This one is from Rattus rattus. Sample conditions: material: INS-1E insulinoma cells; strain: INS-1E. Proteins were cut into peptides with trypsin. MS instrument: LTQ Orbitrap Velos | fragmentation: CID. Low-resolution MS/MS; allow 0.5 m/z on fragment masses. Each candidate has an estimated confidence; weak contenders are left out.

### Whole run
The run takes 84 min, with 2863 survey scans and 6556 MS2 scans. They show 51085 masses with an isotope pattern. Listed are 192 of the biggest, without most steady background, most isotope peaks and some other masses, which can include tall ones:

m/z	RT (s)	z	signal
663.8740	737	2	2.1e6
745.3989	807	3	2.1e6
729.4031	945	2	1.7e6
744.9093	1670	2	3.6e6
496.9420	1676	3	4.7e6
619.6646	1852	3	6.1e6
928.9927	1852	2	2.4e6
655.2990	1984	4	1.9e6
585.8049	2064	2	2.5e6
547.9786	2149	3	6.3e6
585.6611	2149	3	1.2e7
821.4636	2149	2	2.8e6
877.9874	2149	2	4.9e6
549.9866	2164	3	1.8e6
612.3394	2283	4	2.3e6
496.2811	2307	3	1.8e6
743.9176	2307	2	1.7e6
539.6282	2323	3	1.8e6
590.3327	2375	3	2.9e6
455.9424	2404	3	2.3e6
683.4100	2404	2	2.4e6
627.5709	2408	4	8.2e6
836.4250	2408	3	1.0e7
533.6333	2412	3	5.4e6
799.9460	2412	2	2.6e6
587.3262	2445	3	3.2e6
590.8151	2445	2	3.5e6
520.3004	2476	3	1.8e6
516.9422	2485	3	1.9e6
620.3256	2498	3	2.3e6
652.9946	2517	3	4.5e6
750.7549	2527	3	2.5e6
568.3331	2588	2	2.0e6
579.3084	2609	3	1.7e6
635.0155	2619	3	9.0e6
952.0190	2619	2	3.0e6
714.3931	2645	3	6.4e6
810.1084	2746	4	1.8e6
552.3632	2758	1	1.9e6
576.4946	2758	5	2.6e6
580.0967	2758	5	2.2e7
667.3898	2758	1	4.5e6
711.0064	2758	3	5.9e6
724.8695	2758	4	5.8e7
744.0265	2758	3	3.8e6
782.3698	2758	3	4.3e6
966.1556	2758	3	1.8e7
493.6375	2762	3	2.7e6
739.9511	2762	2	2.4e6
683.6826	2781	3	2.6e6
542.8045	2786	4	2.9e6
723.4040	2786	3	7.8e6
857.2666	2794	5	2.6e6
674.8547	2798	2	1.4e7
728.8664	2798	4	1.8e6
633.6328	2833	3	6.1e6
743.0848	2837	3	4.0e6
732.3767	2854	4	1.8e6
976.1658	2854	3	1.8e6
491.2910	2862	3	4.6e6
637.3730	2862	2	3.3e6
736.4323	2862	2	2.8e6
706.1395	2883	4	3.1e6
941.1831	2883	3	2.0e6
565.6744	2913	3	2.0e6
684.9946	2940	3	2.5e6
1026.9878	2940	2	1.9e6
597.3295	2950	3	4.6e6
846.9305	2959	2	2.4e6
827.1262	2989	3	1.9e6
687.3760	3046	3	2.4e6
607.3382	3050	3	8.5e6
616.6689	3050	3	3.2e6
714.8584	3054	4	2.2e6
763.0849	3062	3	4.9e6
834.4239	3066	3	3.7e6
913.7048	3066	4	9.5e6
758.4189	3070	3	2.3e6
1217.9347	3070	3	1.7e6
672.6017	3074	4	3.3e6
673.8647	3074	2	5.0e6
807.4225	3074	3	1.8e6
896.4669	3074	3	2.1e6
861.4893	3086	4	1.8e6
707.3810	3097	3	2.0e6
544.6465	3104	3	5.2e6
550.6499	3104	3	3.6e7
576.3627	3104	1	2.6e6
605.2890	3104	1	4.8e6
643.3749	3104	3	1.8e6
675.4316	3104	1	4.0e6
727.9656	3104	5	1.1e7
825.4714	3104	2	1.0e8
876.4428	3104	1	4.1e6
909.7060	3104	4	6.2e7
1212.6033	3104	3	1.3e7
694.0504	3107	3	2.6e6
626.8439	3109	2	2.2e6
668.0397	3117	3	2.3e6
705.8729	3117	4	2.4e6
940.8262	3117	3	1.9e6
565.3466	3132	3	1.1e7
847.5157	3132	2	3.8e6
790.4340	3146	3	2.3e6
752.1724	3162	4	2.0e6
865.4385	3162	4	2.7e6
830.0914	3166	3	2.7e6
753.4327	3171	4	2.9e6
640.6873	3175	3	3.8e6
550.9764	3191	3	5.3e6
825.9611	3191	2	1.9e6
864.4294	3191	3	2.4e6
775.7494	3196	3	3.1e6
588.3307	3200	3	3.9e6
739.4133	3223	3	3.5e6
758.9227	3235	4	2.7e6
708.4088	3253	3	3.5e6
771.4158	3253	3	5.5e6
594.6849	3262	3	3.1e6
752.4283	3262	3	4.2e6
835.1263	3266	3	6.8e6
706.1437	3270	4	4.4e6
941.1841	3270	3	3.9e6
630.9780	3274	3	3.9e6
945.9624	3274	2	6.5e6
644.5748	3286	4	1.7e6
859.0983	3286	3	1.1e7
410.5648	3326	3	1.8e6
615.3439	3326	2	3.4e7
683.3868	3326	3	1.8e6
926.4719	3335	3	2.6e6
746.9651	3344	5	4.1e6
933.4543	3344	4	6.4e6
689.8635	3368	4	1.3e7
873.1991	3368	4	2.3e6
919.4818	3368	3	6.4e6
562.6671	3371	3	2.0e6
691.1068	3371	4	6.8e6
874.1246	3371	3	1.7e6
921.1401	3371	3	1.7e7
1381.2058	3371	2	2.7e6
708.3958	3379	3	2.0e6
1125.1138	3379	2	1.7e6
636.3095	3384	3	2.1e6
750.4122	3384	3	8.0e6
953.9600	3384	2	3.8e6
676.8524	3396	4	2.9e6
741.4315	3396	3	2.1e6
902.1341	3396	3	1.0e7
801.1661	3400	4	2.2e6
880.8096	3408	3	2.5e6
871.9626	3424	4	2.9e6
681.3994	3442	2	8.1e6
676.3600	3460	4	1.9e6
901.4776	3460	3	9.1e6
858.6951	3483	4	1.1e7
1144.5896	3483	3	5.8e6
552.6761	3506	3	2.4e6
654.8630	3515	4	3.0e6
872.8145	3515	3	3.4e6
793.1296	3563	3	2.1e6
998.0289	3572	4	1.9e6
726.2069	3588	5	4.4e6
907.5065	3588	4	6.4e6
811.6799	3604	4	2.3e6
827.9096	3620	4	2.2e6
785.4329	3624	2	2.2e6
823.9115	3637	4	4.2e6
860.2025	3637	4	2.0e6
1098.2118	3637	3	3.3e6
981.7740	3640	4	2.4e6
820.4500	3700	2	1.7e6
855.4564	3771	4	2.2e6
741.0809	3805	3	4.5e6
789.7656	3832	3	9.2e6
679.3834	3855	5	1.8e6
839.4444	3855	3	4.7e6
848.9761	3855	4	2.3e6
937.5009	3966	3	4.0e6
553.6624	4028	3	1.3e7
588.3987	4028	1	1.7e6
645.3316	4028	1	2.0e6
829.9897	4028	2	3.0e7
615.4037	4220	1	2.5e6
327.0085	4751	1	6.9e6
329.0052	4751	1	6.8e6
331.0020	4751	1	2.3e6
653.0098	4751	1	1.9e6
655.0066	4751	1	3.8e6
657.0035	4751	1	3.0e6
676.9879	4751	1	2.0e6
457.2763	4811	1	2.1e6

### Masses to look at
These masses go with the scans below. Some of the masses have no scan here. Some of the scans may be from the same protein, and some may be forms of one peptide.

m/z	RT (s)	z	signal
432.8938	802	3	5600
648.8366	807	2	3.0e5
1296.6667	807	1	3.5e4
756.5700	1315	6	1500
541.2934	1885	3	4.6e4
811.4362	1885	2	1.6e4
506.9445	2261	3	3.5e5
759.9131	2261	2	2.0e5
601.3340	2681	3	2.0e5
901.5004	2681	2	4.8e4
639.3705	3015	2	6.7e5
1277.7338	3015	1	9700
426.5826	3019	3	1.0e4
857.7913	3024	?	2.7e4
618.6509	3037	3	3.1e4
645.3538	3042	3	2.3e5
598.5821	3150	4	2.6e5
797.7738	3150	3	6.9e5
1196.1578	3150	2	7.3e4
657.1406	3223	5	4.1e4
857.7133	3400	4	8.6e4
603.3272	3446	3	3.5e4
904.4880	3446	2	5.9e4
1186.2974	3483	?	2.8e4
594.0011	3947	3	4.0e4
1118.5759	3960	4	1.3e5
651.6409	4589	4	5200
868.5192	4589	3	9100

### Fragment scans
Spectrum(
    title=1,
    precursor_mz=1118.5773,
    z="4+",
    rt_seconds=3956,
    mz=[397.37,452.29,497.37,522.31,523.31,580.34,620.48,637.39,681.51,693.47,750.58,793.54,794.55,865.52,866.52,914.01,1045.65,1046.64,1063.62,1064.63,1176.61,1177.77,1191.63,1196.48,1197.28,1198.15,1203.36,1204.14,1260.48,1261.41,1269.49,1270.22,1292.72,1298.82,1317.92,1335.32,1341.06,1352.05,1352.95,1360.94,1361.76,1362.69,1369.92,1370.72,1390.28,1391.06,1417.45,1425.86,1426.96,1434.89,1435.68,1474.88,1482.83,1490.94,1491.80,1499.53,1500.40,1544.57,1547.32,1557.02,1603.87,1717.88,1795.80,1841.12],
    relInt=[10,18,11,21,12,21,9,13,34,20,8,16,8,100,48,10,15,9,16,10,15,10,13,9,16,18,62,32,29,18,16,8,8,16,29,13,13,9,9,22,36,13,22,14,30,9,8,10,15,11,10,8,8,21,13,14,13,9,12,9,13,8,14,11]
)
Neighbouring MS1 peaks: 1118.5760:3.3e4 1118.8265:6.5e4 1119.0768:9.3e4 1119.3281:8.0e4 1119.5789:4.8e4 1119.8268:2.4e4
Annotated peaks:
y6^2	397.37
b1	452.29
y4	522.31
b2	580.34
y5	637.39
y11^2 or b10^2	681.51
b3	693.47
b4	750.58
y6	793.54
y6+i	794.55
b5	865.52
b5+i	866.52
b7-H2O	1045.65
b7-H2O+i	1046.64
b7	1063.62
b7+i	1064.63
b8	1176.61
b8+i	1177.77
y31^3	1203.36
y22^2	1269.49
y11 or b10	1361.76
y24-H2O^2	1425.86
y24^2	1434.89
y12 or b11	1474.88
y25^2 or b24^2	1499.53
b12	1603.87
Matches:
- (itraq8)-FQLGDPTLNALEIW(diox)GAEYQESNALLLRPSDRDFLSR [unlikely]
Source protein: Phosphoribosylformylglycinamidine synthase (Pfas, D4AB17, Rattus norvegicus), if the peptide is right

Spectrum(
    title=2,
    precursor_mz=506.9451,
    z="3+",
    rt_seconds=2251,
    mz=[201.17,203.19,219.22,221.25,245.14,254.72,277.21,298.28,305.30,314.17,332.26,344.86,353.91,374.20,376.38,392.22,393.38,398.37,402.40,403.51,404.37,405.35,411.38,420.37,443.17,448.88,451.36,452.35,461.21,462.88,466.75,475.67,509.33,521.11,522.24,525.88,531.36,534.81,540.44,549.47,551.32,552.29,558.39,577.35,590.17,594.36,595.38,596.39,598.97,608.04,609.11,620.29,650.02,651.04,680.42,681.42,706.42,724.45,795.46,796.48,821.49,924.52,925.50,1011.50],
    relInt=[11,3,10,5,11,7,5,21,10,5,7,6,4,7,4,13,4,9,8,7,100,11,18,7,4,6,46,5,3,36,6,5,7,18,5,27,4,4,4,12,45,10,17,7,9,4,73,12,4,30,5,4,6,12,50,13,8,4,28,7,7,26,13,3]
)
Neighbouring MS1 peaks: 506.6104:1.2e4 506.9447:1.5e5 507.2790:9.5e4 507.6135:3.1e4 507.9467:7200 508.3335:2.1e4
Annotated peaks:
y2^2	254.72
y3^2	298.28
a1	376.38
b4^2	398.37
b1	404.37
b1+i	405.35
y5-H2O^2	411.38
y5^2	420.37
y1	451.36
y1+i	452.35
b5^2	462.88
b7-H2O^2	525.88
b7^2	534.81
y7-H2O^2	549.47
b2	551.32
b2+i	552.29
y7^2	558.39
y3-H2O	577.35
y3	595.38
y3+i	596.39
b3	680.42
b3+i	681.42
y4-H2O	706.42
y4	724.45
b4	795.46
b4+i	796.48
y5-H2O	821.49
b5	924.52
b5+i	925.50
b6	1011.50
Matches:
- (itraq8)-VFEDESGK(itraq8) [confident]
Source protein: D-aminoacyl-tRNA deacylase (Dtd1, B0K014, Rattus norvegicus)

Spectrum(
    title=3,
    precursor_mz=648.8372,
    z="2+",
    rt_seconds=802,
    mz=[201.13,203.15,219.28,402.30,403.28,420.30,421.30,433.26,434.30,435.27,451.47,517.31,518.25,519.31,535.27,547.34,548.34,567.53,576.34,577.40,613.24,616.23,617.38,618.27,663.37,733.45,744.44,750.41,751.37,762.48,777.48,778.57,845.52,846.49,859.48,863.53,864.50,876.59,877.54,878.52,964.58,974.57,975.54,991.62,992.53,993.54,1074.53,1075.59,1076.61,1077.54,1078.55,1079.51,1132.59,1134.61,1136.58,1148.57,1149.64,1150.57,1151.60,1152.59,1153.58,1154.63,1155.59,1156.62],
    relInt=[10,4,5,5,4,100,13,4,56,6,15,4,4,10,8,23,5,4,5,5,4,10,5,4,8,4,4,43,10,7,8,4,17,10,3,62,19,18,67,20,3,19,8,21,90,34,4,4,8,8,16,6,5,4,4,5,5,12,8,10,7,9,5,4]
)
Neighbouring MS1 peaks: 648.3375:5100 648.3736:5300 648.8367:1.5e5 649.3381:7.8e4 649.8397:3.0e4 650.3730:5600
Annotated peaks:
y4-H2O	402.30
y4	420.30
y4+i	421.30
b1	434.30
b1+i	435.27
y5-H2O	517.31
a2	519.31
y5	535.27
b2	547.34
b2+i	548.34
y6	663.37
y7-NH3	733.45
b4-H2O	744.44
y7	750.41
y7+i	751.37
b4	762.48
y8-H2O	845.52
b5-H2O	859.48
y8	863.53
y8+i	864.50
b5	877.54
b5+i	878.52
b6	964.58
Matches:
- (itraq8)-ELSQDSTGR [confident]
Source protein: Spermine synthase (Sms, Q3MIE9, Rattus norvegicus)

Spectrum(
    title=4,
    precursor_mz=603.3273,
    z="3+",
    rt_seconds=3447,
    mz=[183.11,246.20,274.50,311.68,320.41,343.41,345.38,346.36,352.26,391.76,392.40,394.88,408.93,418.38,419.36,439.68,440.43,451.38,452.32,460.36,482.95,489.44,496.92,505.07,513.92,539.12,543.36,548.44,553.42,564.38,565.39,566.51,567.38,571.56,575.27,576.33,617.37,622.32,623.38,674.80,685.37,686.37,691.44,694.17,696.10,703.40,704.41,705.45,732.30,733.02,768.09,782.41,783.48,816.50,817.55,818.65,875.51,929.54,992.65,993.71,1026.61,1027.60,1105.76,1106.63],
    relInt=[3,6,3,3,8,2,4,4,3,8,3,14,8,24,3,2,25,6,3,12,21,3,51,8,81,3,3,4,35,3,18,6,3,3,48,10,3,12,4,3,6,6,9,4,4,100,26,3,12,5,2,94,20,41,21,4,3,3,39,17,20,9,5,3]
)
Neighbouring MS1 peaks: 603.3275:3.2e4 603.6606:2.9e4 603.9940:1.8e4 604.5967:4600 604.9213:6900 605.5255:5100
Annotated peaks:
y2	246.20
y3	345.38
y6^2	352.26
y7^2	408.93
b1	418.38
b1+i	419.36
b5^2	440.43
y4	460.36
b6^2	496.92
y9^2	513.92
b7^2	553.42
b2	565.39
b2+i	566.51
y5	575.27
y5+i	576.33
b8^2	617.37
y11^2 or b3	622.32
y6-H2O	685.37
y12^2	696.10
y6	703.40
y6+i	704.41
b10^2	732.30
b4 or b11^2	782.41
y7	816.50
y8	929.54
b6	992.65
b6+i	993.71
y9	1026.61
y9+i	1027.60
b7	1105.76
b7+i	1106.63
Matches:
- (itraq8)-LFGC(cam)PLLQDDVAR [confident]
Source protein: Phosphoribosylformylglycinamidine synthase (Pfas, D4AB17, Rattus norvegicus)

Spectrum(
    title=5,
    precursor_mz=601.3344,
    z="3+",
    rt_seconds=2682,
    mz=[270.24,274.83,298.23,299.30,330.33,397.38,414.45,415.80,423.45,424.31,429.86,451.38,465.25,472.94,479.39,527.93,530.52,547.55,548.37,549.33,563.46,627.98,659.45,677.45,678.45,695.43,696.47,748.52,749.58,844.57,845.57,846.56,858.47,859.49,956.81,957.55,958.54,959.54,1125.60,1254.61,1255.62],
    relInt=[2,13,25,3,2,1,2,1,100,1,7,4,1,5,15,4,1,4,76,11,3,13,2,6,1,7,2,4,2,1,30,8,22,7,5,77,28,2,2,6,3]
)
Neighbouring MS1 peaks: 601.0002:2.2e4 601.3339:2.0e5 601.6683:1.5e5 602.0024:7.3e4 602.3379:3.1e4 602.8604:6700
Annotated peaks:
y2^2 or b3^2	274.83
y5-H2O^2	414.45
y5^2	423.45
b5^2	429.86
y1	451.38
y6^2	472.94
b6^2	479.39
b7^2	527.93
b3 or y2	548.37
b8^2	563.46
b9^2 or y8^2	627.98
y3-H2O	659.45
b4	695.43
b4+i	696.47
y4	748.52
y4+i	749.58
y5	845.57
y5+i	846.56
b5	858.47
b5+i	859.49
b6	957.55
b6+i	958.54
b8	1125.60
Matches:
- (itraq8)-AGN(deam)FYVPAEPK(itraq8) [possible]
Source protein: Large ribosomal subunit protein uL30 (Rpl7, P05426, Rattus norvegicus), if the peptide is right

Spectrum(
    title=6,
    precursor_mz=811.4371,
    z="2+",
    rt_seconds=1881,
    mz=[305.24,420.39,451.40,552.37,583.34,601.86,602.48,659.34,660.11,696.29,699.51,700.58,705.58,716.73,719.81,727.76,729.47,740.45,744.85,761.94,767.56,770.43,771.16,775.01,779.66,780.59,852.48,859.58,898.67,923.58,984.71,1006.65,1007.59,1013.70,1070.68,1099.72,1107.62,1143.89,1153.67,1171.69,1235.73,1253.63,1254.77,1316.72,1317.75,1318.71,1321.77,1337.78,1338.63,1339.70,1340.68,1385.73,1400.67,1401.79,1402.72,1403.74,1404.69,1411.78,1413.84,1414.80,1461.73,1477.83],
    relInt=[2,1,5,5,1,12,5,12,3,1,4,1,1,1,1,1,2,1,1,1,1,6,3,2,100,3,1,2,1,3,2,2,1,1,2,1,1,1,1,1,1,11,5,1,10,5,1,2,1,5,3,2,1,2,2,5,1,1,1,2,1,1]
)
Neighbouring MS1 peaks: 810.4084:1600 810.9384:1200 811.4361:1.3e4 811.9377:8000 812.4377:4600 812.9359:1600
Annotated peaks:
y1	451.40
y2	552.37
y5^2	601.86
y6^2	659.34
y3	699.51
y3+i	700.58
y4	770.43
b5	923.58
b6	1070.68
y6	1317.75
y6+i	1318.71
Matches:
- (ac)-M(ox)DDK(itraq8)AFTK(itraq8) [confident]
Source protein: Serine/threonine-protein phosphatase 2A catalytic subunit beta isoform (Ppp2cb, P62716, Rattus norvegicus)

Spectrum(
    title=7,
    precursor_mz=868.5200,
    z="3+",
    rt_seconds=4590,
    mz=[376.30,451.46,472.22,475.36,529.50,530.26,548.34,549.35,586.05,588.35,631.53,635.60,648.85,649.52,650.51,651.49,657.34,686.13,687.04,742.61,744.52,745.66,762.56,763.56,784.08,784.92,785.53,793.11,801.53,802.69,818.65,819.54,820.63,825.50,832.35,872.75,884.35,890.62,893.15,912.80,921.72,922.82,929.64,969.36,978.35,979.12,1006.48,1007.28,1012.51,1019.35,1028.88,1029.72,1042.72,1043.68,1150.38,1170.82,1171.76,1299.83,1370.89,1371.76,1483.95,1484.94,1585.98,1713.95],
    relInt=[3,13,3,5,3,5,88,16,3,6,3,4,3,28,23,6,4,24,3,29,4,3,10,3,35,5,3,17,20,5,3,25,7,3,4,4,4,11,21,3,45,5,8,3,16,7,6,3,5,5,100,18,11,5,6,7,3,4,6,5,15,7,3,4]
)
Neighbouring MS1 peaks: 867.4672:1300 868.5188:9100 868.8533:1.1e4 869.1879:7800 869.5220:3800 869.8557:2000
Annotated peaks:
b1	376.30
y1	451.46
b2	475.36
y2	548.34
y2+i	549.35
b3	588.35
y3-H2O	631.53
y3	649.52
b10^2	686.13
b11^2	742.61
y4-H2O	744.52
y4	762.56
y4+i	763.56
b12-H2O^2	784.08
b12^2	793.11
y5-H2O	801.53
y5-H2O+i	802.69
y5	819.54
y5+i	820.63
y6	890.62
b14^2	893.15
b15^2	921.72
b6	929.64
b16^2	978.35
b17^2	1028.88
b7	1042.72
b7+i	1043.68
b8	1170.82
b8+i	1171.76
b9	1299.83
b10	1370.89
b10+i	1371.76
b11	1483.95
b11+i	1484.94
b13	1713.95
Matches:
- (itraq8)-AVILDLLQEALTEAGLTPK(itraq8) [confident]
Source protein: tRNA N6-adenosine threonylcarbamoyltransferase (Osgep, Q9WVS2, Rattus norvegicus)

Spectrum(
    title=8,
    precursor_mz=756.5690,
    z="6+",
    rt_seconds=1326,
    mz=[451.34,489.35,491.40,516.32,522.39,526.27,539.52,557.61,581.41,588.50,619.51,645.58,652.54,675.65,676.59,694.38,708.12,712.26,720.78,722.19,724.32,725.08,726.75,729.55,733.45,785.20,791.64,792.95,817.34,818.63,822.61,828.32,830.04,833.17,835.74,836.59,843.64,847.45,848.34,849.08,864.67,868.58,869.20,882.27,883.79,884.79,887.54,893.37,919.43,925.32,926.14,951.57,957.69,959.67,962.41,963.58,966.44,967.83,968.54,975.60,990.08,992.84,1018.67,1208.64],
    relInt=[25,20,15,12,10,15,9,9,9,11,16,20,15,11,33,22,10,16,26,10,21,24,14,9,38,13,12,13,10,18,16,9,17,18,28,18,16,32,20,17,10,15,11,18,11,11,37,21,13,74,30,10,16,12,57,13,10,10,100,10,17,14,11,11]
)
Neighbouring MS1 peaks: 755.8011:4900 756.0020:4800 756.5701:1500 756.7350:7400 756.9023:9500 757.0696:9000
Annotated peaks: nothing assigned
Matches: unknown

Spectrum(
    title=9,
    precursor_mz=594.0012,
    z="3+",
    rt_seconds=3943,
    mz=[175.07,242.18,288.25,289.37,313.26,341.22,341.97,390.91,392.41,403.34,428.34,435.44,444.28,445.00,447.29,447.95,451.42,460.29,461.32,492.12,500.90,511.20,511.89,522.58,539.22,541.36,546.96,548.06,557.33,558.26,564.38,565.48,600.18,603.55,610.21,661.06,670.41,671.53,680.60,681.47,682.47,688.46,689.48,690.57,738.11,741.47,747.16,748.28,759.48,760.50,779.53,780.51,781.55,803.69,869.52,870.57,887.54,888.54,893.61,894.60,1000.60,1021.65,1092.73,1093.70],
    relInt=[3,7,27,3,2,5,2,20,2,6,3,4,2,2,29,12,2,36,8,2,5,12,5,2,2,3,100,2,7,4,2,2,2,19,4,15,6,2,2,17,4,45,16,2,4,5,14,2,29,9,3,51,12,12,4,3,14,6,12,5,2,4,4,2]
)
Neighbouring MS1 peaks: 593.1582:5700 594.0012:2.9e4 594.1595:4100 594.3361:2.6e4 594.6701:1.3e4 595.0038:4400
Annotated peaks:
y1	175.07
y2	288.25
b5^2	390.91
b1	392.41
y3	403.34
y8^2	444.28
b6^2	447.29
y4	460.29
y4+i	461.32
y9^2	500.90
y10-H2O^2	541.36
b8^2	546.96
y5-H2O	557.33
b9^2	603.55
b10^2	661.06
y6-H2O	670.41
y6-H2O+i	671.53
b4	681.47
b4+i	682.47
y6	688.46
b12-H2O^2	738.11
y7-H2O	741.47
b12^2	747.16
y7	759.48
y7+i	760.50
b5	780.51
b5+i	781.55
b13^2	803.69
y8-H2O	869.52
y8-H2O+i	870.57
y8	887.54
y8+i	888.54
b6	893.61
b6+i	894.60
y9	1000.60
b7	1021.65
b8	1092.73
b8+i	1093.70
Matches:
- (itraq8)-SFAAVIQALDGDIR [confident]
Source protein: Squalene synthase (Fdft1, Q02769, Rattus norvegicus)

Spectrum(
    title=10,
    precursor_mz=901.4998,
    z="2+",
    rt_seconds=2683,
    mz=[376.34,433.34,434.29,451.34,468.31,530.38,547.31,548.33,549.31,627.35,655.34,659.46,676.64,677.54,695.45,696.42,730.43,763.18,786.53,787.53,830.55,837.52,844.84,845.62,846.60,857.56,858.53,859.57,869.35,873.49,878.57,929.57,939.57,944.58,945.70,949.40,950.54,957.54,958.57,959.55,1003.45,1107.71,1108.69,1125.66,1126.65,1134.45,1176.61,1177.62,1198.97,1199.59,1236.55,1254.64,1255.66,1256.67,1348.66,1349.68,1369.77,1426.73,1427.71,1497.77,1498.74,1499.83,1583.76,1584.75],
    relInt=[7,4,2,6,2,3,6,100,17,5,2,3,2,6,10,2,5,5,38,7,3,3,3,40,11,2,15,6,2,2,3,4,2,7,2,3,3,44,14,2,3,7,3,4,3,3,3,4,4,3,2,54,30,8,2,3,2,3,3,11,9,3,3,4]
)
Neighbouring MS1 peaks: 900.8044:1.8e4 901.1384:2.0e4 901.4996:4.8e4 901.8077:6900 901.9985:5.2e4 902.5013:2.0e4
Annotated peaks: nothing assigned
Matches: no reliable match

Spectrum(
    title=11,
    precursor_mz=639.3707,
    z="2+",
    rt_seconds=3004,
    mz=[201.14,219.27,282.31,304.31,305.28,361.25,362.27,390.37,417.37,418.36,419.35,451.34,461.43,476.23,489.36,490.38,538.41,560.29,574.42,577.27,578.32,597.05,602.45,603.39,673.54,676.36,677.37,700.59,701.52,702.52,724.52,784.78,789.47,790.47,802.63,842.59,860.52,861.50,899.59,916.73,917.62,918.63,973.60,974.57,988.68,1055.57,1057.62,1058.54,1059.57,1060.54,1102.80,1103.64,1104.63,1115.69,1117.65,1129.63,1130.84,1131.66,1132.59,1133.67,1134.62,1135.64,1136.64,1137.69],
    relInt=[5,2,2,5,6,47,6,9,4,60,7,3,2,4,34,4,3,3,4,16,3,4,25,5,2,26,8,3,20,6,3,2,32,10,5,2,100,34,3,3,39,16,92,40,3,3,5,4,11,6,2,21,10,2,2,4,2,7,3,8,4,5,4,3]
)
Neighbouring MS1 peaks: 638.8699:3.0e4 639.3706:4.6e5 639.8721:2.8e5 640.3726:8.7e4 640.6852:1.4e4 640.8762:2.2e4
Annotated peaks:
y3	361.25
y3+i	362.27
a1	390.37
b1	418.36
b1+i	419.35
a2	461.43
y4	476.23
b2	489.36
b2+i	490.38
y5-NH3	560.29
a3	574.42
y5	577.27
y5+i	578.32
b3	602.45
b3+i	603.39
a4	673.54
y6	676.36
y6+i	677.37
b4	701.52
b4+i	702.52
y7	789.47
y7+i	790.47
b5	802.63
y8	860.52
y8+i	861.50
b6-H2O	899.59
b6	917.62
b6+i	918.63
b7	988.68
b8	1103.64
b8+i	1104.63
Matches:
- (itraq8)-LALVTDADR [confident]
Source protein: Transmembrane protein 63B (Tmem63b, A0ABK0LLA6, Rattus norvegicus)

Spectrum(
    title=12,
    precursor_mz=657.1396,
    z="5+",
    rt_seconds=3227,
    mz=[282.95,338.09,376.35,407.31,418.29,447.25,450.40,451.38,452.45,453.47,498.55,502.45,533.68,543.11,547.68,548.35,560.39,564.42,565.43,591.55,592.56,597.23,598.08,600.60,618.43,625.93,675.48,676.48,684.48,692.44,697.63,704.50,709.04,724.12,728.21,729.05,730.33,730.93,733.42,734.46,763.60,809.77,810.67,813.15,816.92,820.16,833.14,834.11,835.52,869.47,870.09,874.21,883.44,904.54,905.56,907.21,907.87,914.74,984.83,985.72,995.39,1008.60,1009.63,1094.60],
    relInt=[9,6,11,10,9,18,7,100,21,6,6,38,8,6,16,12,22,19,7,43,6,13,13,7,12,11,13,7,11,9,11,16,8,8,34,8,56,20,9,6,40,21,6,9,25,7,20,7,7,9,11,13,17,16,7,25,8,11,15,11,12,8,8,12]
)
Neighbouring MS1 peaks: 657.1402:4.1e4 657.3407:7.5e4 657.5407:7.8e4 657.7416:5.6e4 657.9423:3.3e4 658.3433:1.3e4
Annotated peaks:
y2^2	282.95
b1	376.35
b2	447.25
y1	451.38
y1+i	452.45
y8^2	543.11
b3	560.39
y2	564.42
y2+i	565.43
y9^2	591.55
y3-NH3	618.43
y15^3	625.93
b4	675.48
b4+i	676.48
y11^2	684.48
y4	692.44
y12^2	728.21
y18^3	730.33
y5	763.60
y13^2	809.77
b12^2	833.14
b5	835.52
y21^3	870.09
y14^2	874.21
b13^2	914.74
b6	995.39
b7 or y18^2	1094.60
Matches:
- (itraq8)-AALDC(cam)C(cam)VVDVQEYSADPHAIAGALK(itraq8) [confident]
Source protein: Rho GTPase-activating protein 44 (Arhgap44, F1LQX4, Rattus norvegicus)

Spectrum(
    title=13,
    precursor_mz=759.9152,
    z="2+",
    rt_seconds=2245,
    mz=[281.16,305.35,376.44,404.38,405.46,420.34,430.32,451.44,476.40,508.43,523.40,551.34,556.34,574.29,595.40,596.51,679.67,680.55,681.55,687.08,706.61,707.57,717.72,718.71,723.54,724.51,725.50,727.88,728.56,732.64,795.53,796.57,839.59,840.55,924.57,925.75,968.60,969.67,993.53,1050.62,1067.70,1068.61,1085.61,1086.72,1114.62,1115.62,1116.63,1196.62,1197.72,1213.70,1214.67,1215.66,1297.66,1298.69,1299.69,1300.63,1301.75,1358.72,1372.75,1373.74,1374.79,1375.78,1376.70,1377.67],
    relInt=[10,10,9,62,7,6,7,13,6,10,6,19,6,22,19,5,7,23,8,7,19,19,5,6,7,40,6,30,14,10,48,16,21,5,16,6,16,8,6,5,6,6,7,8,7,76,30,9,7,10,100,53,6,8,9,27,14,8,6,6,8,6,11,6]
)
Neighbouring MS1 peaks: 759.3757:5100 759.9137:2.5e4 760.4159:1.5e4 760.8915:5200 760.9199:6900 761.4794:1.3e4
Same neutral mass as scan 2, in a different charge state and at about the same time. The peaks in common include that scan's b2, b3, b4, b5, y1, y3, y4 and y5^2.
Annotated peaks:
a1	376.44
b1	404.38
b1+i	405.46
y5^2	420.34
y1	451.44
y2	508.43
a2	523.40
b2	551.34
y3	595.40
y3+i	596.51
b3	680.55
b3+i	681.55
y4-NH3	707.57
y4	724.51
y4+i	725.50
b4	795.53
b4+i	796.57
y5	839.59
y5+i	840.55
b5	924.57
b5+i	925.75
y6	968.60
y6+i	969.67
b6-H2O	993.53
b7-H2O	1050.62
b7	1068.61
y7	1115.62
y7+i	1116.63
Matches:
- (itraq8)-VFEDESGK(itraq8) [confident]
Source protein: D-aminoacyl-tRNA deacylase (Dtd1, B0K014, Rattus norvegicus)

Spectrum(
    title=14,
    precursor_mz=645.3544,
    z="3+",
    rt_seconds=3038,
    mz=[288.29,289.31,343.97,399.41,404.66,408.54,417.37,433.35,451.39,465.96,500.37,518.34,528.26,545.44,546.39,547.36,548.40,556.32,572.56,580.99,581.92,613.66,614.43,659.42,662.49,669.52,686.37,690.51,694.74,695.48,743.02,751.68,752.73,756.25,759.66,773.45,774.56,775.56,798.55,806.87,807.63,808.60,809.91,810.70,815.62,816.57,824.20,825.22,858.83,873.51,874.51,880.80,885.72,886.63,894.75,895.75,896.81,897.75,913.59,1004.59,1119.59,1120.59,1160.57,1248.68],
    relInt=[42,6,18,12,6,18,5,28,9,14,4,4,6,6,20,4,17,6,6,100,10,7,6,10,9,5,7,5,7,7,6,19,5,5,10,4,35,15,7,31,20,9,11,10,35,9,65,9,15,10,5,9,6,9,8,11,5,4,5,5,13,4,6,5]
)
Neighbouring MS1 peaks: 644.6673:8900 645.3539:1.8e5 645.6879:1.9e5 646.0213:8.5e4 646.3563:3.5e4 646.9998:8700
Annotated peaks:
y2	288.29
y5^2	343.97
y6-H2O^2 or y3-H2O	399.41
y6^2	408.54
y3	417.37
b1	433.35
y7^2	465.96
a2	518.34
b2	546.39
b2+i	547.36
y4-NH3	556.32
y9^2	580.99
b3	659.42
y5-NH3	669.52
y12^2	751.68
b10^2	759.66
b4	774.56
b4+i	775.56
y6-NH3	798.55
y6	815.62
y6+i	816.57
b11^2	824.20
b12^2	880.80
y7-NH3	913.59
b6	1004.59
b7	1119.59
b7+i	1120.59
y9	1160.57
b8	1248.68
Matches:
- (itraq8)-QILDTEDELRELR [confident]
Source protein: Dual specificity calcium/calmodulin-dependent 3',5'-cyclic nucleotide phosphodiesterase 1B (Pde1b, Q01066, Rattus norvegicus)

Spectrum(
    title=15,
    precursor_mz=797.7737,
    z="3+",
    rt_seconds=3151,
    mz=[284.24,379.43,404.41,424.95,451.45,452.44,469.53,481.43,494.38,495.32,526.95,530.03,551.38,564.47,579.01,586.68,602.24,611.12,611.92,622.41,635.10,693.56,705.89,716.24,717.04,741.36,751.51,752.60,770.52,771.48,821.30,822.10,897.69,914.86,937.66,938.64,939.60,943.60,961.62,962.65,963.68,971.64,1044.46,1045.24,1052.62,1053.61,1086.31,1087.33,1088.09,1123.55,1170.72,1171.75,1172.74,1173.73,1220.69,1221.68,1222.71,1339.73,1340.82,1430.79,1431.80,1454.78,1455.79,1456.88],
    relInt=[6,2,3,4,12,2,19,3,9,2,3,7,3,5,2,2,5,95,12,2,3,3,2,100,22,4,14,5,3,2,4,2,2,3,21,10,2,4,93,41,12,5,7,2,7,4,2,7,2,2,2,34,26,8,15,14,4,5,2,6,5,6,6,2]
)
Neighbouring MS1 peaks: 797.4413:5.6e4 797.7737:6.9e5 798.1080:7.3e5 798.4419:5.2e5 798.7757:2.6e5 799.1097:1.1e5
Annotated peaks:
b1	404.41
y1	451.45
y1+i	452.44
y5^2	469.53
y6^2	526.95
b2	551.38
y2	564.47
y8^2	611.12
b3	622.41
b9^2	635.10
y3	693.56
y10^2	716.24
b4	751.51
b4+i	752.60
y12^2	821.30
y5	937.66
y5+i	938.64
b6-H2O	943.60
b6	961.62
b6+i	962.65
y6	1052.62
y6+i	1053.61
b8	1171.75
b8+i	1172.74
y8	1220.69
y8+i	1221.68
b10	1339.73
b10+i	1340.82
y10	1430.79
y10+i	1431.80
b11	1454.78
b11+i	1455.79
Matches:
- (itraq8)-VM(ox)AEPIPLPADPM(ox)ELK(itraq8) [confident]
Source protein: Surfeit locus protein 1 (Surf4, A0A8L2UMZ7, Rattus norvegicus)

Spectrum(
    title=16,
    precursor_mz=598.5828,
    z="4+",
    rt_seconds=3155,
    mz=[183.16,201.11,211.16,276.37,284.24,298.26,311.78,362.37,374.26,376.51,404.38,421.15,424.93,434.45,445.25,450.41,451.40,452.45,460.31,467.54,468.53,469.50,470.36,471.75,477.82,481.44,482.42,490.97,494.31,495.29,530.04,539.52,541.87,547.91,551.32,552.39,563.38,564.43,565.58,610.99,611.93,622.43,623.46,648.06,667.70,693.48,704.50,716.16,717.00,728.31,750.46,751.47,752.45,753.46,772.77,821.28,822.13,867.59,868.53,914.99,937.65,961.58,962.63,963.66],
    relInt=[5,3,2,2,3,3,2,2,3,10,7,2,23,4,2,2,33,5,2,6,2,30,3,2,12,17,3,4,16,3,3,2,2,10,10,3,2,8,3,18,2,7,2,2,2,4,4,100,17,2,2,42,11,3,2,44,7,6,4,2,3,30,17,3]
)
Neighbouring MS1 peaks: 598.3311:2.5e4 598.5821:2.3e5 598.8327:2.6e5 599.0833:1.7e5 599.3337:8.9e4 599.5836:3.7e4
The same neutral mass as scan 15, at another charge and at about the same time. Recurring here: scan 15's y1, y2, y3, y5, y5^2, y8^2, y10^2 and y12^2.
Annotated peaks:
b1	404.38
b5^2	424.93
y1-NH3	434.45
y1	451.40
y1+i	452.45
y5^2	469.50
b6^2	481.44
b2	551.32
b2+i	552.39
y2	564.43
y2+i	565.58
y8^2	610.99
b3	622.43
b3+i	623.46
y3	693.48
y10^2	716.16
b4	751.47
b4+i	752.45
y12^2	821.28
y5	937.65
b6	961.58
b6+i	962.63
Matches:
- (itraq8)-VM(ox)AEPIPLPADPM(ox)ELK(itraq8) [confident]
Source protein: Surfeit locus protein 1 (Surf4, A0A8L2UMZ7, Rattus norvegicus)

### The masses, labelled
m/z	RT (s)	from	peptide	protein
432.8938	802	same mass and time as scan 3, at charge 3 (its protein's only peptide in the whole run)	(itraq8)-ELSQDSTGR	Sms (rests on one peptide)
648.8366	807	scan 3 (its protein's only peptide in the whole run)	(itraq8)-ELSQDSTGR	Sms (rests on one peptide)
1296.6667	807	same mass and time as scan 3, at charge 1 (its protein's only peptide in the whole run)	(itraq8)-ELSQDSTGR	Sms (rests on one peptide)
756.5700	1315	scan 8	unknown	-
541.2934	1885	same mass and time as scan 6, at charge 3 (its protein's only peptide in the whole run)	(ac)-M(ox)DDK(itraq8)AFTK(itraq8)	Ppp2cb (rests on one peptide)
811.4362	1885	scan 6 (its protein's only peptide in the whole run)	(ac)-M(ox)DDK(itraq8)AFTK(itraq8)	Ppp2cb (rests on one peptide)
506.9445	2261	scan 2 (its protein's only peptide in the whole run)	(itraq8)-VFEDESGK(itraq8)	Dtd1 (rests on one peptide)
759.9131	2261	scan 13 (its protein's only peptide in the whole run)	(itraq8)-VFEDESGK(itraq8)	Dtd1 (rests on one peptide)
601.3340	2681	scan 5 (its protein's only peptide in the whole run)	(itraq8)-AGN(deam)FYVPAEPK(itraq8) (only a guess)	Rpl7, if the peptide is right (rests on one peptide)
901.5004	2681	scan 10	unknown	-
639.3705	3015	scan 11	(itraq8)-LALVTDADR	Tmem63b
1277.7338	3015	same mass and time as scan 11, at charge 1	(itraq8)-LALVTDADR	Tmem63b
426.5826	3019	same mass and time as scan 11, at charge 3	(itraq8)-LALVTDADR	Tmem63b
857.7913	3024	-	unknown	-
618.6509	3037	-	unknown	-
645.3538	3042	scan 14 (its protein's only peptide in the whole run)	(itraq8)-QILDTEDELRELR	Pde1b (rests on one peptide)
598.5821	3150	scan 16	(itraq8)-VM(ox)AEPIPLPADPM(ox)ELK(itraq8)	Surf4
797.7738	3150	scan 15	(itraq8)-VM(ox)AEPIPLPADPM(ox)ELK(itraq8)	Surf4
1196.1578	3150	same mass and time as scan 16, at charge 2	(itraq8)-VM(ox)AEPIPLPADPM(ox)ELK(itraq8)	Surf4
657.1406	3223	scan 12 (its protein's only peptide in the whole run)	(itraq8)-AALDC(cam)C(cam)VVDVQEYSADPHAIAGALK(itraq8)	Arhgap44 (rests on one peptide)
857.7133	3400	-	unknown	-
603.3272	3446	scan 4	(itraq8)-LFGC(cam)PLLQDDVAR	Pfas
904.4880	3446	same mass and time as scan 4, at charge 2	(itraq8)-LFGC(cam)PLLQDDVAR	Pfas
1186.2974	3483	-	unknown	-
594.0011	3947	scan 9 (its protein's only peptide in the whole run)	(itraq8)-SFAAVIQALDGDIR	Fdft1 (rests on one peptide)
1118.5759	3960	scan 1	(itraq8)-FQLGDPTLNALEIW(diox)GAEYQESNALLLRPSDRDFLSR (only a guess)	Pfas, if the peptide is right
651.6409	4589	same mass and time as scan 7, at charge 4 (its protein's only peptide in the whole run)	(itraq8)-AVILDLLQEALTEAGLTPK(itraq8)	Osgep (rests on one peptide)
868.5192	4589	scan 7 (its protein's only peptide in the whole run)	(itraq8)-AVILDLLQEALTEAGLTPK(itraq8)	Osgep (rests on one peptide)